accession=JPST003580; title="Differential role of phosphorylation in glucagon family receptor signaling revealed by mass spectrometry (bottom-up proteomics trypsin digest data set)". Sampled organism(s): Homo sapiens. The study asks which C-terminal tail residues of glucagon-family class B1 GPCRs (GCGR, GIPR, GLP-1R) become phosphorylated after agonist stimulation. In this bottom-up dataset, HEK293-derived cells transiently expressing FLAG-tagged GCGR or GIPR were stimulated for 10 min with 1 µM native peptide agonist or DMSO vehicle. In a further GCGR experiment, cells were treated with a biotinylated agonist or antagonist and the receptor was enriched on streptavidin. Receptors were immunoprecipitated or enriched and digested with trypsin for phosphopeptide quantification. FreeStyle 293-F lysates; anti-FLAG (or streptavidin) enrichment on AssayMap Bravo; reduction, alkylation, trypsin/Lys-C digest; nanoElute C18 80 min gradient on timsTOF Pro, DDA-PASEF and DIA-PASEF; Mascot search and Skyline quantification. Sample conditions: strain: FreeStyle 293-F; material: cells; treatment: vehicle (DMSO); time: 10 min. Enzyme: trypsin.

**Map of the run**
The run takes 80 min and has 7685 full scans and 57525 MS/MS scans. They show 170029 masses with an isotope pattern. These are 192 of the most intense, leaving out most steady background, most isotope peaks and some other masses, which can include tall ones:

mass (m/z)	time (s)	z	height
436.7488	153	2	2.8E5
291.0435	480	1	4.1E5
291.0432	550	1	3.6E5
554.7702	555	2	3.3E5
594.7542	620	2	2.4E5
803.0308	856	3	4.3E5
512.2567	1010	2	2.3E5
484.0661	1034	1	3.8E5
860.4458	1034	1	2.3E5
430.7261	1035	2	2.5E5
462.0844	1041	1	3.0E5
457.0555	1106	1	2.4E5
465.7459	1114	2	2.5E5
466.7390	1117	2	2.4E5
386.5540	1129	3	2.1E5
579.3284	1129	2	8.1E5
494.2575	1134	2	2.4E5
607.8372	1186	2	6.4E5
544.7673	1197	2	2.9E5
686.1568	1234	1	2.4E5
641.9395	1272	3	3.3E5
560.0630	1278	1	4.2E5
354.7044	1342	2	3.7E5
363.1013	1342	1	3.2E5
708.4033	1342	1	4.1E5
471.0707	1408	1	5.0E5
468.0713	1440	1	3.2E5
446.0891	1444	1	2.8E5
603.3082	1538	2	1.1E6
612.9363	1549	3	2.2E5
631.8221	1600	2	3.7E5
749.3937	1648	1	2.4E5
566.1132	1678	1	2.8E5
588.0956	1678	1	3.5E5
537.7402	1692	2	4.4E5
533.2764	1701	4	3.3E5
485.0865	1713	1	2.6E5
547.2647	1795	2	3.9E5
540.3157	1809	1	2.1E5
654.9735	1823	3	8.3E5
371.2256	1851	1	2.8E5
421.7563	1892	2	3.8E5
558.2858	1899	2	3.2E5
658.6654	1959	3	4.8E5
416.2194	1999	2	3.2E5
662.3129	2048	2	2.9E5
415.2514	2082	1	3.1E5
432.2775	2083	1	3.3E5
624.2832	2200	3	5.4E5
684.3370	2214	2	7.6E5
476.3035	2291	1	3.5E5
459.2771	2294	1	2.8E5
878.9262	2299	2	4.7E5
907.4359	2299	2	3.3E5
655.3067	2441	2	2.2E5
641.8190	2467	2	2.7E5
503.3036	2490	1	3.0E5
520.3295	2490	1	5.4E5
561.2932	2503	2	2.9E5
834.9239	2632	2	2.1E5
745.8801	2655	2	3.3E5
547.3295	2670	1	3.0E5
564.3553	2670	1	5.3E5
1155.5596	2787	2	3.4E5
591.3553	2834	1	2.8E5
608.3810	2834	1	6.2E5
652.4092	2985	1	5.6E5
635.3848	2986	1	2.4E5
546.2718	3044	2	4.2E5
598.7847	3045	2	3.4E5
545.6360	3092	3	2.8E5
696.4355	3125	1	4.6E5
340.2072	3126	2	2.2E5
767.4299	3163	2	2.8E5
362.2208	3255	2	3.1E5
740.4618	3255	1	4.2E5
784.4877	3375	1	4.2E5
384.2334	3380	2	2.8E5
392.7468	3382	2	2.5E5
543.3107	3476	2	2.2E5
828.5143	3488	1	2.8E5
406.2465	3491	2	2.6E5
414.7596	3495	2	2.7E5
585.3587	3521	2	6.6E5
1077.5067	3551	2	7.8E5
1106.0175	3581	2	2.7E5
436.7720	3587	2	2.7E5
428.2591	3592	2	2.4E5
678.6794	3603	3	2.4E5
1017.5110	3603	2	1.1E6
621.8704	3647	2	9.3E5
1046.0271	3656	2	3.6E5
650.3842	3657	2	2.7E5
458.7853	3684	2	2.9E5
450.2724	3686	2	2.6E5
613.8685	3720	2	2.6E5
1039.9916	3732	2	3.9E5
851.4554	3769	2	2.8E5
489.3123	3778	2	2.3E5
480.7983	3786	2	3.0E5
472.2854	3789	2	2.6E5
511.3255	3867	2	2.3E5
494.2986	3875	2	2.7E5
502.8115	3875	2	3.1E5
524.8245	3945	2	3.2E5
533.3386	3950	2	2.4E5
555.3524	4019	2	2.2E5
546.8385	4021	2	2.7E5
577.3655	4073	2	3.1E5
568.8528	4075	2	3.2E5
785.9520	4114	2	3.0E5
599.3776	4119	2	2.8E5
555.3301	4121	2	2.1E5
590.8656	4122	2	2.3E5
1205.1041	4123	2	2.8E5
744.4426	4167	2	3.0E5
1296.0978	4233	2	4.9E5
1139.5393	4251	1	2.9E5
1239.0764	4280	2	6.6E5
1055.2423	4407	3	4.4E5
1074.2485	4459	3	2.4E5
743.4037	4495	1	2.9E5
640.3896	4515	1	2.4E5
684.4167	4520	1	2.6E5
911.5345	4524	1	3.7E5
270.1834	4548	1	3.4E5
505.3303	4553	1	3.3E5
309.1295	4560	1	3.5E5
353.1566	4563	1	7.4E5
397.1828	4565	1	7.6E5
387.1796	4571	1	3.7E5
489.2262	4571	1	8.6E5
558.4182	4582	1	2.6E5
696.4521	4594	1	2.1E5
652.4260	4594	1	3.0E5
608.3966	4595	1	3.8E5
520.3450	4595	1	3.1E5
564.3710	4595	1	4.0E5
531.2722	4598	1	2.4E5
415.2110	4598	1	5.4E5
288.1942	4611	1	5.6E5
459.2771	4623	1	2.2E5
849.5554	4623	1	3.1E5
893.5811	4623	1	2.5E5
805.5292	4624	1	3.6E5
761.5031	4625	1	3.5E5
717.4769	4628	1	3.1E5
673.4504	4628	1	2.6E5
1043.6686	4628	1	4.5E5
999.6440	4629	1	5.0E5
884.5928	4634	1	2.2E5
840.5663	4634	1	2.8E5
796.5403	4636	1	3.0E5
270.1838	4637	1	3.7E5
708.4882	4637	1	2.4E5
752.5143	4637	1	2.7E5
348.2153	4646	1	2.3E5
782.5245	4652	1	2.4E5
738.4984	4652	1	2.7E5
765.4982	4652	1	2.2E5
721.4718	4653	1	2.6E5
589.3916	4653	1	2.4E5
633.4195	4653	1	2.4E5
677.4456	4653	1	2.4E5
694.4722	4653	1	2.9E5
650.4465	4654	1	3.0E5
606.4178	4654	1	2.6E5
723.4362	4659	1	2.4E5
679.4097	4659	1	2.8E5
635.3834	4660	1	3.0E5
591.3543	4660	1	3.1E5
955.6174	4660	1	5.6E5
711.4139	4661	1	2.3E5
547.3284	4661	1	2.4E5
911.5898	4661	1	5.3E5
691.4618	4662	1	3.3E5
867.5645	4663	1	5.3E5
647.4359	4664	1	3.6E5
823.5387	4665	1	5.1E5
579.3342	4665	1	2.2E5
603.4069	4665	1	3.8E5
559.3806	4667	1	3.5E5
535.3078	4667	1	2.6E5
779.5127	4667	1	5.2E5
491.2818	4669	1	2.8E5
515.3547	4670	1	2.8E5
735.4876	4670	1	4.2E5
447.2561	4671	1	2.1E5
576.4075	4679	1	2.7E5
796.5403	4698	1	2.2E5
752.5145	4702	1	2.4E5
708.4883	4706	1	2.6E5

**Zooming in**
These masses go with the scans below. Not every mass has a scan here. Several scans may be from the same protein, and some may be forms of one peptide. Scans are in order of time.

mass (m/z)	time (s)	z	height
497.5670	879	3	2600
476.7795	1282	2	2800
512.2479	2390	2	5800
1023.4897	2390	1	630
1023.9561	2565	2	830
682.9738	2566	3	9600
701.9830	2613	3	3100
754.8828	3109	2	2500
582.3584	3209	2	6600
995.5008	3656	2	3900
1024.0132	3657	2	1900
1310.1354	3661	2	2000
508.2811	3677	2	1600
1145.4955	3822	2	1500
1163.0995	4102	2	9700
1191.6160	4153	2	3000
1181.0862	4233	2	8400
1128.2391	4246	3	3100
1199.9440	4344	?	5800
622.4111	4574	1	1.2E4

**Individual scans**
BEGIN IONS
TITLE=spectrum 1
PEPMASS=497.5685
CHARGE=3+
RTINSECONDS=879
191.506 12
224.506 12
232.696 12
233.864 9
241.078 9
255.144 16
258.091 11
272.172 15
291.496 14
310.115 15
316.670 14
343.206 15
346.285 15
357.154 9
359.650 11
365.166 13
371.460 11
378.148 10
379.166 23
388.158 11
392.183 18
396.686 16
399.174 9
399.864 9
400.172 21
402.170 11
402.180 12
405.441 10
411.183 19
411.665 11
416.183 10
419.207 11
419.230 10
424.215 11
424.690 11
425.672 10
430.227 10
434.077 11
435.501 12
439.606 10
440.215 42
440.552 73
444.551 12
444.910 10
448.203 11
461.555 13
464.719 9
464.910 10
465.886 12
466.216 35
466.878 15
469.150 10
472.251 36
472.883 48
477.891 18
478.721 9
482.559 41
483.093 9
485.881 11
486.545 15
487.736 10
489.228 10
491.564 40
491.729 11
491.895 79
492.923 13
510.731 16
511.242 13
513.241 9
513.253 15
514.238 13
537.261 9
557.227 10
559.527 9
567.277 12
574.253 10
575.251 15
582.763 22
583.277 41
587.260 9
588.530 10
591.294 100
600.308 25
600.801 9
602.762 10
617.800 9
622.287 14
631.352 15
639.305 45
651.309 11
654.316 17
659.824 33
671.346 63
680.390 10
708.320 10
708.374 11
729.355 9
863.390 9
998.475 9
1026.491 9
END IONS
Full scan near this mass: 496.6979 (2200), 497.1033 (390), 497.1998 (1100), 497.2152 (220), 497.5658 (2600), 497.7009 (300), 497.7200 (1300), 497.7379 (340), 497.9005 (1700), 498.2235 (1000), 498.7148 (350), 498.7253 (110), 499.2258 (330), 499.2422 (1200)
Peaks accounted for: 272.172 is y2 | 343.206 is y3 | 472.251 is y4 | 600.308 is y5 | 671.346 is y6 | 464.719 is y8^2 | 513.241 is y9^2 | 591.294 is y10^2 | 659.824 is y11^2 | 310.115 is b2 | 466.216 is b3 | 255.144 is y2-NH3 | 583.277 is y5-NH3 | 654.316 is y6-NH3 | 651.309 is y11-NH3^2 | 448.203 is b3-H2O | 402.170 is b6-NH3^2 | 491.564 is parent-H2O^3 | 491.895 is parent-NH3^3 | 511.242 is int. RPPC[+57.0215]
ID: [+57.0215]-DHRPPC[+57.0215]AQEAPR
Certainty: 70%
Next best: D[+57.0215]HRPPC[+57.0215]AQEAPR 10%; DH[+57.0215]RPPC[+57.0215]AQEAPR 5%
The site of the modification is ambiguous.

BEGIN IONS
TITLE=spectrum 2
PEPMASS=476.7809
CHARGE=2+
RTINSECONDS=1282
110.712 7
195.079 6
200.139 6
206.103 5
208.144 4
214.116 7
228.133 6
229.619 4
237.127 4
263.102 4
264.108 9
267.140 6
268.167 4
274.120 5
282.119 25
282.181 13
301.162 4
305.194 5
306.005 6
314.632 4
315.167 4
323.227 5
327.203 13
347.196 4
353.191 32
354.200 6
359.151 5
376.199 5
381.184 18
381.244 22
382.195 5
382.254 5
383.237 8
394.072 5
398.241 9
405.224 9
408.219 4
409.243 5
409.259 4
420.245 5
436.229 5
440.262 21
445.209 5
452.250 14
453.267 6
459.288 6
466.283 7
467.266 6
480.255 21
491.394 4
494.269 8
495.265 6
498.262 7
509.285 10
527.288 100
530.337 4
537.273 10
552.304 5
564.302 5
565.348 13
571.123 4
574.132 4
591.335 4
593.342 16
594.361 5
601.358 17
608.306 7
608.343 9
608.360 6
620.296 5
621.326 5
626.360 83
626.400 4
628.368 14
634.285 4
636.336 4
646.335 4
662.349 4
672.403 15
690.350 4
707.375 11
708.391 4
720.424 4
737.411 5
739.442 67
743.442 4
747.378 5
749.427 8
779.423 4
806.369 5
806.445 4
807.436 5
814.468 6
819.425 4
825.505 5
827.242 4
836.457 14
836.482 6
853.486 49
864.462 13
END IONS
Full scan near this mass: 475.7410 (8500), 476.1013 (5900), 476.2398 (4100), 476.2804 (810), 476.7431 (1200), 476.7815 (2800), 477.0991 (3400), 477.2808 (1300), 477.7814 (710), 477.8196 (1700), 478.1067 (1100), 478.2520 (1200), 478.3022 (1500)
Peaks accounted for: 383.237 is y3 | 440.262 is y4 | 527.288 is y5 | 626.360 is y6 | 739.442 is y7 | 853.486 is y8 | 214.116 is b2 | 327.203 is b3 | 707.375 is b7 | 354.200 is b7^2 | 806.445 is b8 | 509.285 is y5-H2O | 608.360 is y6-H2O | 836.457 is y8-NH3 | 409.243 is b4-NH3 | 552.304 is b6-H2O | 690.350 is b7-NH3 | 200.139 is int. NL-CO | 228.133 is int. NL | 264.108 is int. SGH-H2O | 282.119 is int. SGH | 381.184 is int. VSGH
ID: VNLVSGHVK
Certainty: 99%

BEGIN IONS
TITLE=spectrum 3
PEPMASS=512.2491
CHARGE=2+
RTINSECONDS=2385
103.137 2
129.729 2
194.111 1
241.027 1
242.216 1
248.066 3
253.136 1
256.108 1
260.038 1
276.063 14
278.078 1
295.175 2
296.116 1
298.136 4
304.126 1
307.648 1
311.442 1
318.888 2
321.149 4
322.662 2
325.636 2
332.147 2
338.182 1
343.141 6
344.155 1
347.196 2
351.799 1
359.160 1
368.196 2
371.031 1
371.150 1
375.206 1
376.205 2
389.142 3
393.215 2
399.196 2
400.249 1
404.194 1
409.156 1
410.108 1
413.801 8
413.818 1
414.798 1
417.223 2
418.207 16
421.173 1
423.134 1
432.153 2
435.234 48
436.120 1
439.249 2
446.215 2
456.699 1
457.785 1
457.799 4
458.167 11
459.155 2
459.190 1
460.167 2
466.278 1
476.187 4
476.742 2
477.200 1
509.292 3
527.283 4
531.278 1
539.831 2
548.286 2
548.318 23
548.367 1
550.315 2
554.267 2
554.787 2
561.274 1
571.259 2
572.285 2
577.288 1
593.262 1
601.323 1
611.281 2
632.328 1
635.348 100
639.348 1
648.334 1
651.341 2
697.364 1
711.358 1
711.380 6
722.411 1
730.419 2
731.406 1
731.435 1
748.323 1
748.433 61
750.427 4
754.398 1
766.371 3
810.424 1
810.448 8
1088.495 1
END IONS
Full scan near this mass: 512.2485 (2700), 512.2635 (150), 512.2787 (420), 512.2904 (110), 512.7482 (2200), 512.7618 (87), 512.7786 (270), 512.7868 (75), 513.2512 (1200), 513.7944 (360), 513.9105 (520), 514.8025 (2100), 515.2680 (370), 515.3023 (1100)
Peaks accounted for: 338.182 is y2 | 435.234 is y3 | 548.318 is y4 | 635.348 is y5 | 748.433 is y6 | 276.063 is b2 | 389.142 is b3 | 476.187 is b4 | 417.223 is y3-H2O | 418.207 is y3-NH3 | 730.419 is y6-H2O | 731.406 is y6-NH3 | 446.215 is y7-NH3^2 | 458.167 is b4-H2O | 571.259 is b5-H2O | 248.066 is a2
ID: DC[+57.0215]LSIPYR
Certainty: 99%

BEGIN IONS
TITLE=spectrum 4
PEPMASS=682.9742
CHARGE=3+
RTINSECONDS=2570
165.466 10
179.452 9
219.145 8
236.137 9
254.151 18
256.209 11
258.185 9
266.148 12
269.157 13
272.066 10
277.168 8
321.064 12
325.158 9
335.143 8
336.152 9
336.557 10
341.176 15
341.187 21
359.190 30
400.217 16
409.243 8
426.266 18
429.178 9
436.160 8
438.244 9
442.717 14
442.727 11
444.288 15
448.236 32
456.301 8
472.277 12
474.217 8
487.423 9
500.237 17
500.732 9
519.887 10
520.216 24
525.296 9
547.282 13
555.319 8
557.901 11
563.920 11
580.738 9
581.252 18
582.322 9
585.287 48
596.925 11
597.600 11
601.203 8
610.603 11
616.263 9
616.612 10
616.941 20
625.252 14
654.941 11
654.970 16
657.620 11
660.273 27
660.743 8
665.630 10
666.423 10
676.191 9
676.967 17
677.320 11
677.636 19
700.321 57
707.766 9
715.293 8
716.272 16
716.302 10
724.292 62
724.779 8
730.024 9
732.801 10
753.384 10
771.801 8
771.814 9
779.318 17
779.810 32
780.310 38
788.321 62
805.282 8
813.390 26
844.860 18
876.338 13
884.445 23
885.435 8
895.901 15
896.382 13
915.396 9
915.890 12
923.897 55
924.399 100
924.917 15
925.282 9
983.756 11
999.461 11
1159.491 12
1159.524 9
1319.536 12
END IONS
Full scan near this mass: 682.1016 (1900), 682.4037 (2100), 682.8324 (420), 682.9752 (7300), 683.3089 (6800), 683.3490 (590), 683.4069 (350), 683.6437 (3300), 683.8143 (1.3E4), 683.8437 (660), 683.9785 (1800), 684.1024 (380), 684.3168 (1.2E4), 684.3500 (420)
Peaks accounted for: 335.143 is y2 | 448.236 is y3 | 585.287 is y4 | 700.321 is y5 | 813.390 is y6 | 884.445 is y7 | 442.727 is y7^2 | 999.461 is y8 | 500.237 is y8^2 | 1159.491 is y9 | 1319.536 is y10 | 660.273 is y10^2 | 724.292 is y11^2 | 788.321 is y12^2 | 844.860 is y13^2 | 923.897 is y15^2 | 616.263 is y15^3 | 359.190 is b4 | 472.277 is b5 | 715.293 is y11-H2O^2 | 779.318 is y12-H2O^2 | 779.810 is y12-NH3^2 | 915.396 is y15-NH3^2 | 341.187 is b4-H2O | 582.322 is b6-H2O | 676.967 is parent-H2O^3 | 400.217 is int. GTIQ | 780.310 is y12-NH3^2 M+1 | 915.890 is y15-NH3^2 M+1 | 924.399 is y15^2 M+1
ID: SLGTIQQC[+57.0215]C[+57.0215]DAIDHLC[+57.0215]R
Certainty: 99%

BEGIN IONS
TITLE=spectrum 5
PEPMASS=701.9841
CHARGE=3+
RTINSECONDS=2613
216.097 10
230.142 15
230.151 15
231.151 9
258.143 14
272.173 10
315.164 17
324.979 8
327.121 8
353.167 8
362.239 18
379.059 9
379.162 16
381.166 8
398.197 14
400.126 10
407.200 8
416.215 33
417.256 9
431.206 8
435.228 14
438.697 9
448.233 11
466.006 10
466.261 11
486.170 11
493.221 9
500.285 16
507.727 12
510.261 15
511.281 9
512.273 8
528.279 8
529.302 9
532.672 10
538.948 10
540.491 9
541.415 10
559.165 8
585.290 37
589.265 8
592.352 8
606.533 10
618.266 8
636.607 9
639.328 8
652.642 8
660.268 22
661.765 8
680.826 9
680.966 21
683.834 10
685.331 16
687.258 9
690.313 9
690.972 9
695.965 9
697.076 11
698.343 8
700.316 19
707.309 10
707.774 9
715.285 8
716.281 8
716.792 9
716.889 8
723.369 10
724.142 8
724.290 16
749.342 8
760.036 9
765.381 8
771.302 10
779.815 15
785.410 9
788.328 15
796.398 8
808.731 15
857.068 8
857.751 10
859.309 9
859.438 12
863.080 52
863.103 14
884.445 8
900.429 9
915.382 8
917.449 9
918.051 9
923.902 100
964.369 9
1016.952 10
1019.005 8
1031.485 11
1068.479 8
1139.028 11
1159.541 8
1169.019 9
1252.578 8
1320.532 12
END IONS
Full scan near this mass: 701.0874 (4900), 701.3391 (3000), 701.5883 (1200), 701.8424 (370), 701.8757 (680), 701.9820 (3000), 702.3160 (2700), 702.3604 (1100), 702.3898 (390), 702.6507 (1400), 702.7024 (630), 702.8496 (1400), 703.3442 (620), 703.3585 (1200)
Relative to scan 4, the neutral mass is about 57.03 Da heavier. Shared peaks include scan 4's y3, y4, y5, y7, y10^2, y11^2, y12^2 and y15^2. Shifted by that mass: that scan's b4 to 416.215, b5 to 529.302.
Peaks accounted for: 448.233 is y3 | 585.290 is y4 | 700.316 is y5 | 407.200 is y6^2 | 884.445 is y7 | 660.268 is y10^2 | 724.290 is y11^2 | 788.328 is y12^2 | 923.902 is y15^2 | 258.143 is b2 | 315.164 is b3 | 416.215 is b4 | 529.302 is b5 | 785.410 is b7 | 431.206 is y3-NH3 | 715.285 is y11-H2O^2 | 779.815 is y12-NH3^2 | 915.382 is y15-NH3^2 | 398.197 is b4-H2O | 511.281 is b5-H2O | 230.151 is a2
ID: [+57.0215]-SLGTIQQC[+57.0215]C[+57.0215]DAIDHLC[+57.0215]R
Certainty: 65%

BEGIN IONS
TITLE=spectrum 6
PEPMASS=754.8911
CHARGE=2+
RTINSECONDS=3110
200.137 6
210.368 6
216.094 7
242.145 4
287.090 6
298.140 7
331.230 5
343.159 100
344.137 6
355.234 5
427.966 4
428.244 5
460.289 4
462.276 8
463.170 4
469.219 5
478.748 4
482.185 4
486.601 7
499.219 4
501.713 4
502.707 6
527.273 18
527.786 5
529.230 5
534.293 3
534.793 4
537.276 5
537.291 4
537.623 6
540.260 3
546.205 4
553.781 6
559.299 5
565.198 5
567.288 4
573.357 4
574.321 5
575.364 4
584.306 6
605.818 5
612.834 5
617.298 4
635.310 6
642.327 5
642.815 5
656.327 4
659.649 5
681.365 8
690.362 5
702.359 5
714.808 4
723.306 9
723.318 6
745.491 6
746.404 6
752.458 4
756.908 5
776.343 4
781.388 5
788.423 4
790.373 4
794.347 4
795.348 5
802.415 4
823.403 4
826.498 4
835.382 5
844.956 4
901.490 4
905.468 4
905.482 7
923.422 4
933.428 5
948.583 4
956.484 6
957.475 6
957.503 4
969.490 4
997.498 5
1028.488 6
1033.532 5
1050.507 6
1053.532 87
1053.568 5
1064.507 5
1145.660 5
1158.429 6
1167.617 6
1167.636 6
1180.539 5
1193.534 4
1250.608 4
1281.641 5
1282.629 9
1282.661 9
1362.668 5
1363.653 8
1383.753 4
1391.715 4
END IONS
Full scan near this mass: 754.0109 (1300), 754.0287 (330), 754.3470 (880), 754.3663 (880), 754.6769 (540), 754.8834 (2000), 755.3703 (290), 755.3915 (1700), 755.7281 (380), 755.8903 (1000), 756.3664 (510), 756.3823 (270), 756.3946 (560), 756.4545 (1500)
Peaks accounted for: 331.230 is y3 | 573.357 is y5 | 956.484 is y8 | 478.748 is y8^2 | 1053.532 is y9 | 527.273 is y9^2 | 1281.641 is y11 | 343.159 is b3 | 690.362 is b6 | 1362.668 is b12 | 200.137 is a2 | 723.306 is int. PHMDIE
ID: [+57.0215]-AVDIPHMDIEALK
Certainty: 70%

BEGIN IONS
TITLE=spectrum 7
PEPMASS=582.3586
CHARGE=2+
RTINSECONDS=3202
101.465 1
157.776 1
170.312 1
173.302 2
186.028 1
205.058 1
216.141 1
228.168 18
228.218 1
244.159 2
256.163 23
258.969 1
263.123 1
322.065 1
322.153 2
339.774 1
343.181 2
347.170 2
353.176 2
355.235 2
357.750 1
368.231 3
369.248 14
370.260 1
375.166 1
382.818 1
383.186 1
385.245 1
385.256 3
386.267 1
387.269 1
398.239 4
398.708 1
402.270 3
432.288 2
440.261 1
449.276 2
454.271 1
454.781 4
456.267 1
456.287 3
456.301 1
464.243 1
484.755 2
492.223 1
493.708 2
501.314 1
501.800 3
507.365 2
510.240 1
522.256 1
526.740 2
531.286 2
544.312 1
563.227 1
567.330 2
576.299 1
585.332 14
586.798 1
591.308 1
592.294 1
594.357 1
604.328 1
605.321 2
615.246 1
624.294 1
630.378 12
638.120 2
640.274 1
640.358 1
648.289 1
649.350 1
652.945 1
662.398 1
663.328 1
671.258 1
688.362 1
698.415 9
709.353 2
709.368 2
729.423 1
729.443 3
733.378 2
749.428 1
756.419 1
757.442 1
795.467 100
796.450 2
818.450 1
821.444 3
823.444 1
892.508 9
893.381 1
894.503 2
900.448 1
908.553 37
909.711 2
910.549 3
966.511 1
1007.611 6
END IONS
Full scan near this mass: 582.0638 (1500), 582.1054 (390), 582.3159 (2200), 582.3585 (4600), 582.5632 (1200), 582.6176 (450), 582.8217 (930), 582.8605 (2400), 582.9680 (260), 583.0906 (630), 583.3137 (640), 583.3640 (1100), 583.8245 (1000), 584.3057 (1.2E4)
Peaks accounted for: 385.256 is y3 | 456.287 is y4 | 585.332 is y5 | 698.415 is y6 | 795.467 is y7 | 398.239 is y7^2 | 908.553 is y8 | 454.781 is y8^2 | 1007.611 is y9 | 256.163 is b2 | 369.248 is b3 | 368.231 is y3-NH3 | 567.330 is y5-H2O | 228.168 is a2
ID: [+57.0215]-VVLPIEAPIR
Certainty: 85%

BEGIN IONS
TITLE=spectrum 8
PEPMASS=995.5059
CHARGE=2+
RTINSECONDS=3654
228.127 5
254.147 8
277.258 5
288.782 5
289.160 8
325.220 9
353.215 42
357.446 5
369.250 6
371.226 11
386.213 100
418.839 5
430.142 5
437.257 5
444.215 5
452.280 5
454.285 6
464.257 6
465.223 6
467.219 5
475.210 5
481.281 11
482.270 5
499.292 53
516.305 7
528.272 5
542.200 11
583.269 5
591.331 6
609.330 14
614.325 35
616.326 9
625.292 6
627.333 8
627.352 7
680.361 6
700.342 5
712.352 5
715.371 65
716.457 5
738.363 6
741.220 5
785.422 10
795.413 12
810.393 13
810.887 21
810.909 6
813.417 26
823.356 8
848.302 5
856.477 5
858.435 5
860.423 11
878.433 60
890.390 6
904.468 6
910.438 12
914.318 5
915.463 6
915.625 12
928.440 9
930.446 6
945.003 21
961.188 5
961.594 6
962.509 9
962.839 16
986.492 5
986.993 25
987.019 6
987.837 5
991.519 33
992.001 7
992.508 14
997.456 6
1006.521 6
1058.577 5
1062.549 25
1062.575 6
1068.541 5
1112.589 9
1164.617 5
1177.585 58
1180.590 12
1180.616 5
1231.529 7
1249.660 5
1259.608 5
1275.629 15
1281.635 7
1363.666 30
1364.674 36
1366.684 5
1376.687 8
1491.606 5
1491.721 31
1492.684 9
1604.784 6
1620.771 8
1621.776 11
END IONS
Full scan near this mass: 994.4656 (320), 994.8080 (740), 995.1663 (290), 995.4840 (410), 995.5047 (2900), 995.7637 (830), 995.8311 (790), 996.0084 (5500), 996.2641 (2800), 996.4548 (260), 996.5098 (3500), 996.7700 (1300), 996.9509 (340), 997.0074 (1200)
Peaks accounted for: 289.160 is y2 | 386.213 is y3 | 614.325 is y5 | 715.371 is y6 | 878.433 is y7 | 991.519 is y8 | 1062.549 is y9 | 1177.585 is y10 | 1363.666 is y11 | 810.393 is y13^2 | 910.438 is y15^2 | 371.226 is b4 | 499.292 is b5 | 627.352 is b6 | 813.417 is b7 | 928.440 is b8 | 1112.589 is b10 | 1275.629 is b11 | 1376.687 is b12 | 1491.721 is b13 | 1604.784 is b14 | 860.423 is y7-H2O | 254.147 is b3-H2O | 353.215 is b4-H2O | 481.281 is b5-H2O | 482.270 is b5-NH3 | 609.330 is b6-H2O | 795.413 is b7-H2O | 785.422 is a7 | 986.492 is parent-H2O^2 | 986.993 is parent-NH3^2 | 1364.674 is y11 M+1
ID: GLTVQQWDALYTDLPNR
Certainty: 99%

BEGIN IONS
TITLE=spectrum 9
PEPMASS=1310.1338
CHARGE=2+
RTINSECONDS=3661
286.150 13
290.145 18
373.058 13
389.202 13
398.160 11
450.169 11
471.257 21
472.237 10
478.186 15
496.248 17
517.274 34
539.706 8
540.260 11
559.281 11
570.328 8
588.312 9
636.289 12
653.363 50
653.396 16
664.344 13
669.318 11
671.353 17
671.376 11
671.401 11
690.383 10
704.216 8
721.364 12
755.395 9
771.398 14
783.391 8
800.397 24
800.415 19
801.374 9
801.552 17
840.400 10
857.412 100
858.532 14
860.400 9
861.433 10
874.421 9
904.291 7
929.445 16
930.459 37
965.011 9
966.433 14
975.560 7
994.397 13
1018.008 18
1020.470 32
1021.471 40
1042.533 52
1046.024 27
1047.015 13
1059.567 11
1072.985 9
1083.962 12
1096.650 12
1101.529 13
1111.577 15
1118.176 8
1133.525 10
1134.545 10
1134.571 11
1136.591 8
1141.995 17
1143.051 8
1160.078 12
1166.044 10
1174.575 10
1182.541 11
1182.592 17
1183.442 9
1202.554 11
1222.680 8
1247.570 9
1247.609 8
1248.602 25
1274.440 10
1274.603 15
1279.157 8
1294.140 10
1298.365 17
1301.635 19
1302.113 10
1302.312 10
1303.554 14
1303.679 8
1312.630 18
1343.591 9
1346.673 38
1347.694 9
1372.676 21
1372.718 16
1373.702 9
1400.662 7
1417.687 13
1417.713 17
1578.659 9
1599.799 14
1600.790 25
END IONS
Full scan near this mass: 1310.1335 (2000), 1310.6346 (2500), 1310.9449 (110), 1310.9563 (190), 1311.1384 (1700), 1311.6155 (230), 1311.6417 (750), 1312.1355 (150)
Peaks accounted for: 290.145 is y2 | 517.274 is y4 | 588.312 is y5 | 800.397 is y7 | 857.412 is y8 | 1020.470 is y9 | 1247.609 is y11 | 1346.673 is y12 | 1417.713 is y13 | 1174.575 is y21^2 | 471.257 is b4 | 671.376 is b6 | 800.415 is b7 | 929.445 is b8 | 1042.533 is b9 | 1202.554 is b10 | 1372.676 is b12 | 1599.799 is b14 | 840.400 is y8-NH3 | 1400.662 is y13-NH3 | 966.433 is y17-NH3^2 | 1166.044 is y21-NH3^2 | 653.363 is b6-H2O | 783.391 is b7-NH3 | 1301.635 is parent-NH3^2 | 1021.471 is y9 M+1 | 1600.790 is b14 M+1
ID: [+57.0215]-ITAQSIEELC[+57.0215]AVNLYGPDAQVDR
Certainty: 75%

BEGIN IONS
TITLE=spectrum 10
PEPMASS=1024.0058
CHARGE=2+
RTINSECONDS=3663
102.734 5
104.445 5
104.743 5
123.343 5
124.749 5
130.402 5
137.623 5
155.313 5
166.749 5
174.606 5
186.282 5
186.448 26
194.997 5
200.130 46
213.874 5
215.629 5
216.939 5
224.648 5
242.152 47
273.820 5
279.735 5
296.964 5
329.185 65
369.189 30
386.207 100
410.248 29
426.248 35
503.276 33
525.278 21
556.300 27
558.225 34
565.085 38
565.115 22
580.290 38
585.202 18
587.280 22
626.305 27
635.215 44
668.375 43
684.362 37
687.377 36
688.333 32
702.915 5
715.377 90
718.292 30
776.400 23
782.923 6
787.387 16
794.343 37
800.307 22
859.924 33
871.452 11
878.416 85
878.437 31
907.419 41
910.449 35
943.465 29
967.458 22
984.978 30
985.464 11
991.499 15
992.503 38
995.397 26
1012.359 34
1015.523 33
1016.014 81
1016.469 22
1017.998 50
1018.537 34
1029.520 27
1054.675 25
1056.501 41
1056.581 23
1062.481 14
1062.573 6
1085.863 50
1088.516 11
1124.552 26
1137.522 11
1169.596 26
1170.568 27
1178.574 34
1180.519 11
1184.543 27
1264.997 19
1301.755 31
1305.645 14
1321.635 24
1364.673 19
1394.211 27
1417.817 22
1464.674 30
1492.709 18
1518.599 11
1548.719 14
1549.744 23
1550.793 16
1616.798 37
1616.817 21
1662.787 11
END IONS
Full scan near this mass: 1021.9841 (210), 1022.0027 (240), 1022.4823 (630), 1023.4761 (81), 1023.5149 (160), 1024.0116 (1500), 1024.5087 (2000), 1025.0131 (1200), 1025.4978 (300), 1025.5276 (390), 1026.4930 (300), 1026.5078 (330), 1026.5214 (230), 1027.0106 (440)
Relative to scan 8, the neutral mass is about 57.00 Da heavier. Shared peaks include scan 8's y3, y6, y7, y8 and y15^2. Shifted by that mass: that scan's b5 to 556.300, b6 to 684.362, b10 to 1169.596, b13 to 1548.719.
Peaks accounted for: 386.207 is y3 | 715.377 is y6 | 878.437 is y7 | 991.499 is y8 | 1062.573 is y9 | 859.924 is y14^2 | 910.449 is y15^2 | 329.185 is b3 | 556.300 is b5 | 684.362 is b6 | 985.464 is b8 | 1056.501 is b9 | 1169.596 is b10 | 1548.719 is b13 | 369.189 is y3-NH3 | 580.290 is y10-H2O^2 | 967.458 is b8-H2O | 558.225 is int. QQWD
ID: [+57.0215]-GLTVQQWDALYTDLPNR
Certainty: 65%

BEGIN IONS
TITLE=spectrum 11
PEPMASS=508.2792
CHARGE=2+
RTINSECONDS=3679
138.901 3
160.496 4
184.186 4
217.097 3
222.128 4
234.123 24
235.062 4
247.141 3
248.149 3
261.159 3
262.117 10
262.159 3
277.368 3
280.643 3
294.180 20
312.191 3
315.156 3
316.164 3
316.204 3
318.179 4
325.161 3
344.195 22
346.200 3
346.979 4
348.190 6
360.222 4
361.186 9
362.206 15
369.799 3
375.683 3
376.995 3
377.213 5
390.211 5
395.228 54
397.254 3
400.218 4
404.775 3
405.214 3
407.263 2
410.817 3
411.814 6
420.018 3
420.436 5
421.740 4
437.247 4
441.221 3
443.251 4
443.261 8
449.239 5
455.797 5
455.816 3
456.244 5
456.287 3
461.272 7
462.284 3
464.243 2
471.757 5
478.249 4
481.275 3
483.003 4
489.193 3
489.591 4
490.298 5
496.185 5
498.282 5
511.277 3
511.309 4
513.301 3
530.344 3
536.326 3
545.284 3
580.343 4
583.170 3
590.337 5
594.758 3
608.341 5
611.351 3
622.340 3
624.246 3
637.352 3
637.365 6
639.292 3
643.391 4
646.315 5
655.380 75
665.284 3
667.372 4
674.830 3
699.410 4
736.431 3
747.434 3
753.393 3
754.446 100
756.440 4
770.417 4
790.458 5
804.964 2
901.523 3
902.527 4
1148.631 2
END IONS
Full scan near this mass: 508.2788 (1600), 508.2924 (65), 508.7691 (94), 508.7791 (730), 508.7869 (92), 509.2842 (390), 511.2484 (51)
Peaks accounted for: 294.180 is y2 | 395.228 is y3 | 655.380 is y5 | 754.446 is y6 | 901.523 is y7 | 262.117 is b2 | 361.186 is b3 | 377.213 is y3-H2O | 490.298 is y4-H2O | 637.365 is y5-H2O | 736.431 is y6-H2O | 234.123 is a2 | 247.141 is int. FV | 261.159 is int. FI | 344.195 is int. FIT-H2O | 362.206 is int. FIT | 461.272 is int. VFIT
ID: [+57.0215]-GFVFITFK
Certainty: 90%

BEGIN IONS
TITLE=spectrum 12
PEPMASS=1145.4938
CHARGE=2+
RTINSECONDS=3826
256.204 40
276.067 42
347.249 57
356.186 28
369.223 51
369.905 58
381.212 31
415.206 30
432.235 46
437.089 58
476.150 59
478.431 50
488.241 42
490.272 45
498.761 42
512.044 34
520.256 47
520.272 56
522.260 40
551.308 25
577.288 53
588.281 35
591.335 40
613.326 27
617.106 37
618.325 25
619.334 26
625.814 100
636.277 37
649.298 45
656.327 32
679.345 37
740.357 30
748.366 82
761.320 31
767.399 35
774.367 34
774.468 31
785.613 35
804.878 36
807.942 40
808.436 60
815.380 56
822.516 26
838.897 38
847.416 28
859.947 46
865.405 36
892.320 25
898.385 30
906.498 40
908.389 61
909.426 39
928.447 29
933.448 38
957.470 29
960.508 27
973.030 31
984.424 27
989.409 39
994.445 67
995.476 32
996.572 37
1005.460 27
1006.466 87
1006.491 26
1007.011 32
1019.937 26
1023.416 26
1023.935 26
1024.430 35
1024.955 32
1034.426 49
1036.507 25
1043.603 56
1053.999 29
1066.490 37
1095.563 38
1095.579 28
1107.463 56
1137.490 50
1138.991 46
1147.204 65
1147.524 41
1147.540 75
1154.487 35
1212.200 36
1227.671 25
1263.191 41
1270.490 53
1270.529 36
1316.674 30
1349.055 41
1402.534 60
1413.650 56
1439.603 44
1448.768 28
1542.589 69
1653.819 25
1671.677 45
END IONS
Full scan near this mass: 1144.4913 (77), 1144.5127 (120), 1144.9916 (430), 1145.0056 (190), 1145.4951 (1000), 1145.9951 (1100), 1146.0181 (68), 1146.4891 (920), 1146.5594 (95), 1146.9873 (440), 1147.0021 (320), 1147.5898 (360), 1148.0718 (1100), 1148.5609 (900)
Peaks accounted for: 679.345 is y5 | 865.405 is y7 | 994.445 is y8 | 1154.487 is y9 | 1542.589 is y12 | 1671.677 is y13 | 1023.416 is y17^2 | 520.256 is b5 | 619.334 is b6 | 748.366 is b7 | 908.389 is b8 | 591.335 is a6
ID: LMAGFVEC[+57.0215]LDC[+57.0215]EDAEEFVR
Certainty: 90%

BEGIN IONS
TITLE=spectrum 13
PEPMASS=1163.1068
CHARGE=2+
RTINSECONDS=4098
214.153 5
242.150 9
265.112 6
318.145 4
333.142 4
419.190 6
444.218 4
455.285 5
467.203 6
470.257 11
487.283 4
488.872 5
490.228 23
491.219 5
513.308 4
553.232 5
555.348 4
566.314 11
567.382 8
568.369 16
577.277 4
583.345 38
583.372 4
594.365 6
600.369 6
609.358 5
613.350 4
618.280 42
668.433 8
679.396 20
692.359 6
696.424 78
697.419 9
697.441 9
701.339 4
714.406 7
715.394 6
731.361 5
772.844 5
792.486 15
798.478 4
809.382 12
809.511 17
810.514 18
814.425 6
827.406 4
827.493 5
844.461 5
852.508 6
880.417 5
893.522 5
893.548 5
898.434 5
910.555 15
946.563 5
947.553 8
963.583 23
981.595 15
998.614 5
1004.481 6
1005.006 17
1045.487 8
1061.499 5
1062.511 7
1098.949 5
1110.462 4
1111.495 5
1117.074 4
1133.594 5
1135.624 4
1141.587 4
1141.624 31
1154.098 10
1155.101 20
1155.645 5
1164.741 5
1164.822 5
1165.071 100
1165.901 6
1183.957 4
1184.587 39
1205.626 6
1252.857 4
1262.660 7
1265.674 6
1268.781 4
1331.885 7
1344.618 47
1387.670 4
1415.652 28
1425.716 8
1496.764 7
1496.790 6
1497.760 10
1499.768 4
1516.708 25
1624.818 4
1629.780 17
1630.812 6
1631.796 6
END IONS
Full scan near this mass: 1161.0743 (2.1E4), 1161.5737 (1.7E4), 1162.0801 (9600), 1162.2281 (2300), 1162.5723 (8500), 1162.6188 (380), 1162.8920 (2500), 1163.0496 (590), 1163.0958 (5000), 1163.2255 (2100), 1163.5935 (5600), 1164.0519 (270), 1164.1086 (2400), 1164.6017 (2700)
Peaks accounted for: 419.190 is y3 | 490.228 is y4 | 618.280 is y5 | 731.361 is y6 | 844.461 is y7 | 1184.587 is y10 | 1344.618 is y11 | 1415.652 is y12 | 1516.708 is y13 | 1629.780 is y14 | 242.150 is b2 | 470.257 is b4 | 583.345 is b5 | 696.424 is b6 | 809.511 is b7 | 910.555 is b8 | 981.595 is b9 | 1141.624 is b10 | 566.314 is b5-NH3 | 679.396 is b6-NH3 | 792.486 is b7-NH3 | 893.522 is b8-NH3 | 963.583 is b9-H2O | 214.153 is a2 | 555.348 is a5 | 668.433 is a6 | 1154.098 is parent-H2O^2 | 455.285 is int. LVEI
ID: QLVEIILTAC[+57.0215]PQDLIQAEDR
Certainty: 99%

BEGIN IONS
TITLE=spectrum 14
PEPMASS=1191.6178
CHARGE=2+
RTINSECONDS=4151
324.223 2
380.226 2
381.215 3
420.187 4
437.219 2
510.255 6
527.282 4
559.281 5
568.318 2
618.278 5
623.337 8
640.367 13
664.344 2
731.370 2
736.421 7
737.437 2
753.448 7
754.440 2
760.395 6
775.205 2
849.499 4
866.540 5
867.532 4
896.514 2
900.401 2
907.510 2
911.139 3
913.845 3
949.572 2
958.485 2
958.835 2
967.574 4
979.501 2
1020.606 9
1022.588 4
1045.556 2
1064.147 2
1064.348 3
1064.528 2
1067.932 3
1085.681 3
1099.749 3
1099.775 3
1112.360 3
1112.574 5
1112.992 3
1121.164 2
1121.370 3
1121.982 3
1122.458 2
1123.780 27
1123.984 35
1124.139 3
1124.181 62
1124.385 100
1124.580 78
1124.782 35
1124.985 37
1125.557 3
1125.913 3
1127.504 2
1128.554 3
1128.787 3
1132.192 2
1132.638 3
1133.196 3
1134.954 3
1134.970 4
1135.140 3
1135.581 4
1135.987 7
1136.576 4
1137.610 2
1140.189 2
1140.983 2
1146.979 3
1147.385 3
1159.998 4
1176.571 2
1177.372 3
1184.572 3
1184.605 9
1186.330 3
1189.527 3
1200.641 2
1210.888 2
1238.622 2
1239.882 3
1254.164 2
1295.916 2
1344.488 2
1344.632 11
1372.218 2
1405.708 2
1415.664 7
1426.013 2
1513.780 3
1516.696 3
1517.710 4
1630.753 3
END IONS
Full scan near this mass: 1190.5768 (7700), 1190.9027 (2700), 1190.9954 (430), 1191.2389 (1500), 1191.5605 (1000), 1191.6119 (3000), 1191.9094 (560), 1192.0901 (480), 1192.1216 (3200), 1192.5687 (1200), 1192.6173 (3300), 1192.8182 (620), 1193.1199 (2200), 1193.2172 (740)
Peaks accounted for: 618.278 is y5 | 731.370 is y6 | 1184.605 is y10 | 1344.632 is y11 | 1415.664 is y12 | 1516.696 is y13 | 527.282 is b4 | 640.367 is b5 | 753.448 is b6 | 866.540 is b7 | 967.574 is b8 | 380.226 is b3-H2O | 381.215 is b3-NH3 | 510.255 is b4-NH3 | 623.337 is b5-NH3 | 736.421 is b6-NH3 | 849.499 is b7-NH3 | 949.572 is b8-H2O | 1020.606 is b9-H2O | 1517.710 is y13 M+1
ID: [+57.0215]-QLVEIILTAC[+57.0215]PQDLIQAEDR
Certainty: 35%

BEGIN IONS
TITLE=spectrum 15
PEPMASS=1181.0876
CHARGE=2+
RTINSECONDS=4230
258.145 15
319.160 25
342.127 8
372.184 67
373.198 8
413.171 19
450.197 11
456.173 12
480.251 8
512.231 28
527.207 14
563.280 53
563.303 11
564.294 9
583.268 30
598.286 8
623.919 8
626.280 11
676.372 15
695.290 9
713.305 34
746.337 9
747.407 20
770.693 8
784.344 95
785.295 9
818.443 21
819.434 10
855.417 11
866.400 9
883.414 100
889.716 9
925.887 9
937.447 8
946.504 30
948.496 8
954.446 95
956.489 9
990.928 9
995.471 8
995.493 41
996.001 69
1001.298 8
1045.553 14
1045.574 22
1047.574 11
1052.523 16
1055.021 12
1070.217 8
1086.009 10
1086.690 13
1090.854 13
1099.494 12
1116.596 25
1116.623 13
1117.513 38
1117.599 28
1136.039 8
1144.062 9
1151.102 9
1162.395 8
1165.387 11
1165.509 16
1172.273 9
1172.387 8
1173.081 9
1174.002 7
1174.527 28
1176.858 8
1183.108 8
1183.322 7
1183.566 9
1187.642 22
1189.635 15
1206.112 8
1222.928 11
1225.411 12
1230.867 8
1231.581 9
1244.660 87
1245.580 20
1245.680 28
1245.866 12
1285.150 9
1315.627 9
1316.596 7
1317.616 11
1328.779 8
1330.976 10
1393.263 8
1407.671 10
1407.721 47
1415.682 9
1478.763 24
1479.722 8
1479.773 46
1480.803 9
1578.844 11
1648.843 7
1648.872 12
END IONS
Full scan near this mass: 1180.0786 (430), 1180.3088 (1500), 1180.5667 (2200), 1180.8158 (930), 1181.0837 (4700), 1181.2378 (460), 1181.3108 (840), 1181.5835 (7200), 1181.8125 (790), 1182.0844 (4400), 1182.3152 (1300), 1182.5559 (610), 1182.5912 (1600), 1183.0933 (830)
Peaks accounted for: 319.160 is y3 | 450.197 is y4 | 563.280 is y5 | 676.372 is y6 | 747.407 is y7 | 818.443 is y8 | 946.504 is y9 | 1045.574 is y10 | 1116.596 is y11 | 1187.642 is y12 | 1244.660 is y13 | 1407.721 is y14 | 1478.763 is y15 | 1648.872 is y17 | 995.493 is y20^2 | 1052.523 is y21^2 | 258.145 is b2 | 372.184 is b3 | 713.305 is b6 | 784.344 is b7 | 883.414 is b8 | 954.446 is b9 | 1117.513 is b10 | 1174.527 is b11 | 1245.580 is b12 | 1316.596 is b13 | 1415.682 is b14 | 695.290 is b6-H2O | 866.400 is b8-NH3 | 1099.494 is b10-H2O | 855.417 is a8 | 342.127 is int. PDE | 456.173 is int. NPDE | 512.231 is int. PDEAV | 583.268 is int. PDEAVA | 996.001 is y20^2 M+1 | 1117.599 is y11 M+1
ID: [+57.0215]-SINPDEAVAYGAAVQAAILMGDK
Certainty: 75%

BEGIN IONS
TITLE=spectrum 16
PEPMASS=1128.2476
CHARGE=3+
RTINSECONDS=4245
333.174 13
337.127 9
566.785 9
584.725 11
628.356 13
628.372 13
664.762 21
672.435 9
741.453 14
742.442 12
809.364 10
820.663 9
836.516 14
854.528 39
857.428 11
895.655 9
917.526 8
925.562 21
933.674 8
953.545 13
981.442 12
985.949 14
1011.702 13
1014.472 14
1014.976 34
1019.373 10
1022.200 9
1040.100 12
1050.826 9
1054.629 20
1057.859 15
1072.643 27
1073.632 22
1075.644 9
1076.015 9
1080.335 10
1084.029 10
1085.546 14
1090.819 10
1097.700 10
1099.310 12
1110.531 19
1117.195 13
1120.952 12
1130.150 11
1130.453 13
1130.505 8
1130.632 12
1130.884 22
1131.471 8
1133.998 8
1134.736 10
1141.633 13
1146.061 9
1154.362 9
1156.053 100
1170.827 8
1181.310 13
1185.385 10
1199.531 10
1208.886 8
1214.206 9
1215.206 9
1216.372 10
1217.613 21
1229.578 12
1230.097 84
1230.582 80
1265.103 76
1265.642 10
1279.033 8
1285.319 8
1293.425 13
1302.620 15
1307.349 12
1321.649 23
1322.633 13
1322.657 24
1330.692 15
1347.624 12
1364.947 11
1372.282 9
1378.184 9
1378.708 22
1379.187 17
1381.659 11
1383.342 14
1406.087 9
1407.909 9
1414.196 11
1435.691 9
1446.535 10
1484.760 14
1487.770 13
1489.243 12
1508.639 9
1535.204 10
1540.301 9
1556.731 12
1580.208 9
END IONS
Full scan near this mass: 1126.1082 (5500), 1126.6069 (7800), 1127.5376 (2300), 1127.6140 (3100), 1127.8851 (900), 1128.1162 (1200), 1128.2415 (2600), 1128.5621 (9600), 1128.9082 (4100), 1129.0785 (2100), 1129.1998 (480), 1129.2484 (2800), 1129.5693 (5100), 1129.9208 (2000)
Peaks accounted for: 985.949 is y17^2 | 1014.472 is y18^2 | 1156.053 is y21^2 | 1229.578 is y22^2 | 1265.103 is y23^2 | 1321.649 is y24^2 | 1378.184 is y25^2 | 628.372 is b7 | 741.453 is b8 | 854.528 is b9 | 925.562 is b10 | 1072.643 is b11 | 836.516 is b9-H2O | 1054.629 is b11-H2O
ID: LGTLATALLAFPSVGPTFPTYYAHADTLC[+57.0215]SVK
Certainty: 60%

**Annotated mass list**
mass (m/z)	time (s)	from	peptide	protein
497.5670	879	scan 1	[+57.0215]-DHRPPC[+57.0215]AQEAPR (site uncertain)	SQSTM1
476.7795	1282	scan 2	VNLVSGHVK	DCAF7
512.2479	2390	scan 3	DC[+57.0215]LSIPYR	PRKDC
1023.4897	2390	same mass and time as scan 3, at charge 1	DC[+57.0215]LSIPYR	PRKDC
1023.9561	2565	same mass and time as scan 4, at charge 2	SLGTIQQC[+57.0215]C[+57.0215]DAIDHLC[+57.0215]R	PRKDC
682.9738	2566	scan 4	SLGTIQQC[+57.0215]C[+57.0215]DAIDHLC[+57.0215]R	PRKDC
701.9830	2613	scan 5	[+57.0215]-SLGTIQQC[+57.0215]C[+57.0215]DAIDHLC[+57.0215]R (uncertain)	PRKDC, if the peptide is right
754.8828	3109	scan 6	[+57.0215]-AVDIPHMDIEALK (uncertain)	RPL10A, if the peptide is right
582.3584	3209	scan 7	[+57.0215]-VVLPIEAPIR	MT-CO2
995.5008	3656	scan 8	GLTVQQWDALYTDLPNR	PGM3
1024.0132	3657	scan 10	[+57.0215]-GLTVQQWDALYTDLPNR (uncertain)	PGM3, if the peptide is right
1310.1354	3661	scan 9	[+57.0215]-ITAQSIEELC[+57.0215]AVNLYGPDAQVDR (uncertain)	PRKDC, if the peptide is right
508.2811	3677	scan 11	[+57.0215]-GFVFITFK	HNRNPAB
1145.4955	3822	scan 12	LMAGFVEC[+57.0215]LDC[+57.0215]EDAEEFVR	NUP205
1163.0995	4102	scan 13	QLVEIILTAC[+57.0215]PQDLIQAEDR	NUP205
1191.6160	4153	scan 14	[+57.0215]-QLVEIILTAC[+57.0215]PQDLIQAEDR (only a guess)	NUP205, if the peptide is right
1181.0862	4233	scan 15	[+57.0215]-SINPDEAVAYGAAVQAAILMGDK (uncertain)	HSPA1A (or a close relative), if the peptide is right
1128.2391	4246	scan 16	LGTLATALLAFPSVGPTFPTYYAHADTLC[+57.0215]SVK (uncertain)	MDN1, if the peptide is right
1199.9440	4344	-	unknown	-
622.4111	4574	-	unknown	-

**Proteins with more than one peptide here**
- Scans 3 and 4: 2 peptides of DNA-dependent protein kinase catalytic subunit (PRKDC, P78527). These scans cover residues 1120-1136 and 2247-2254 of its 4128 residues. Scans 5 and 9 may belong here too.
- Scans 12 and 13: 2 peptides of Nuclear pore complex protein Nup205 (NUP205, Q92621). These scans cover residues 947-965 and 1288-1307 of its 2012 residues. Scan 14 may belong here too.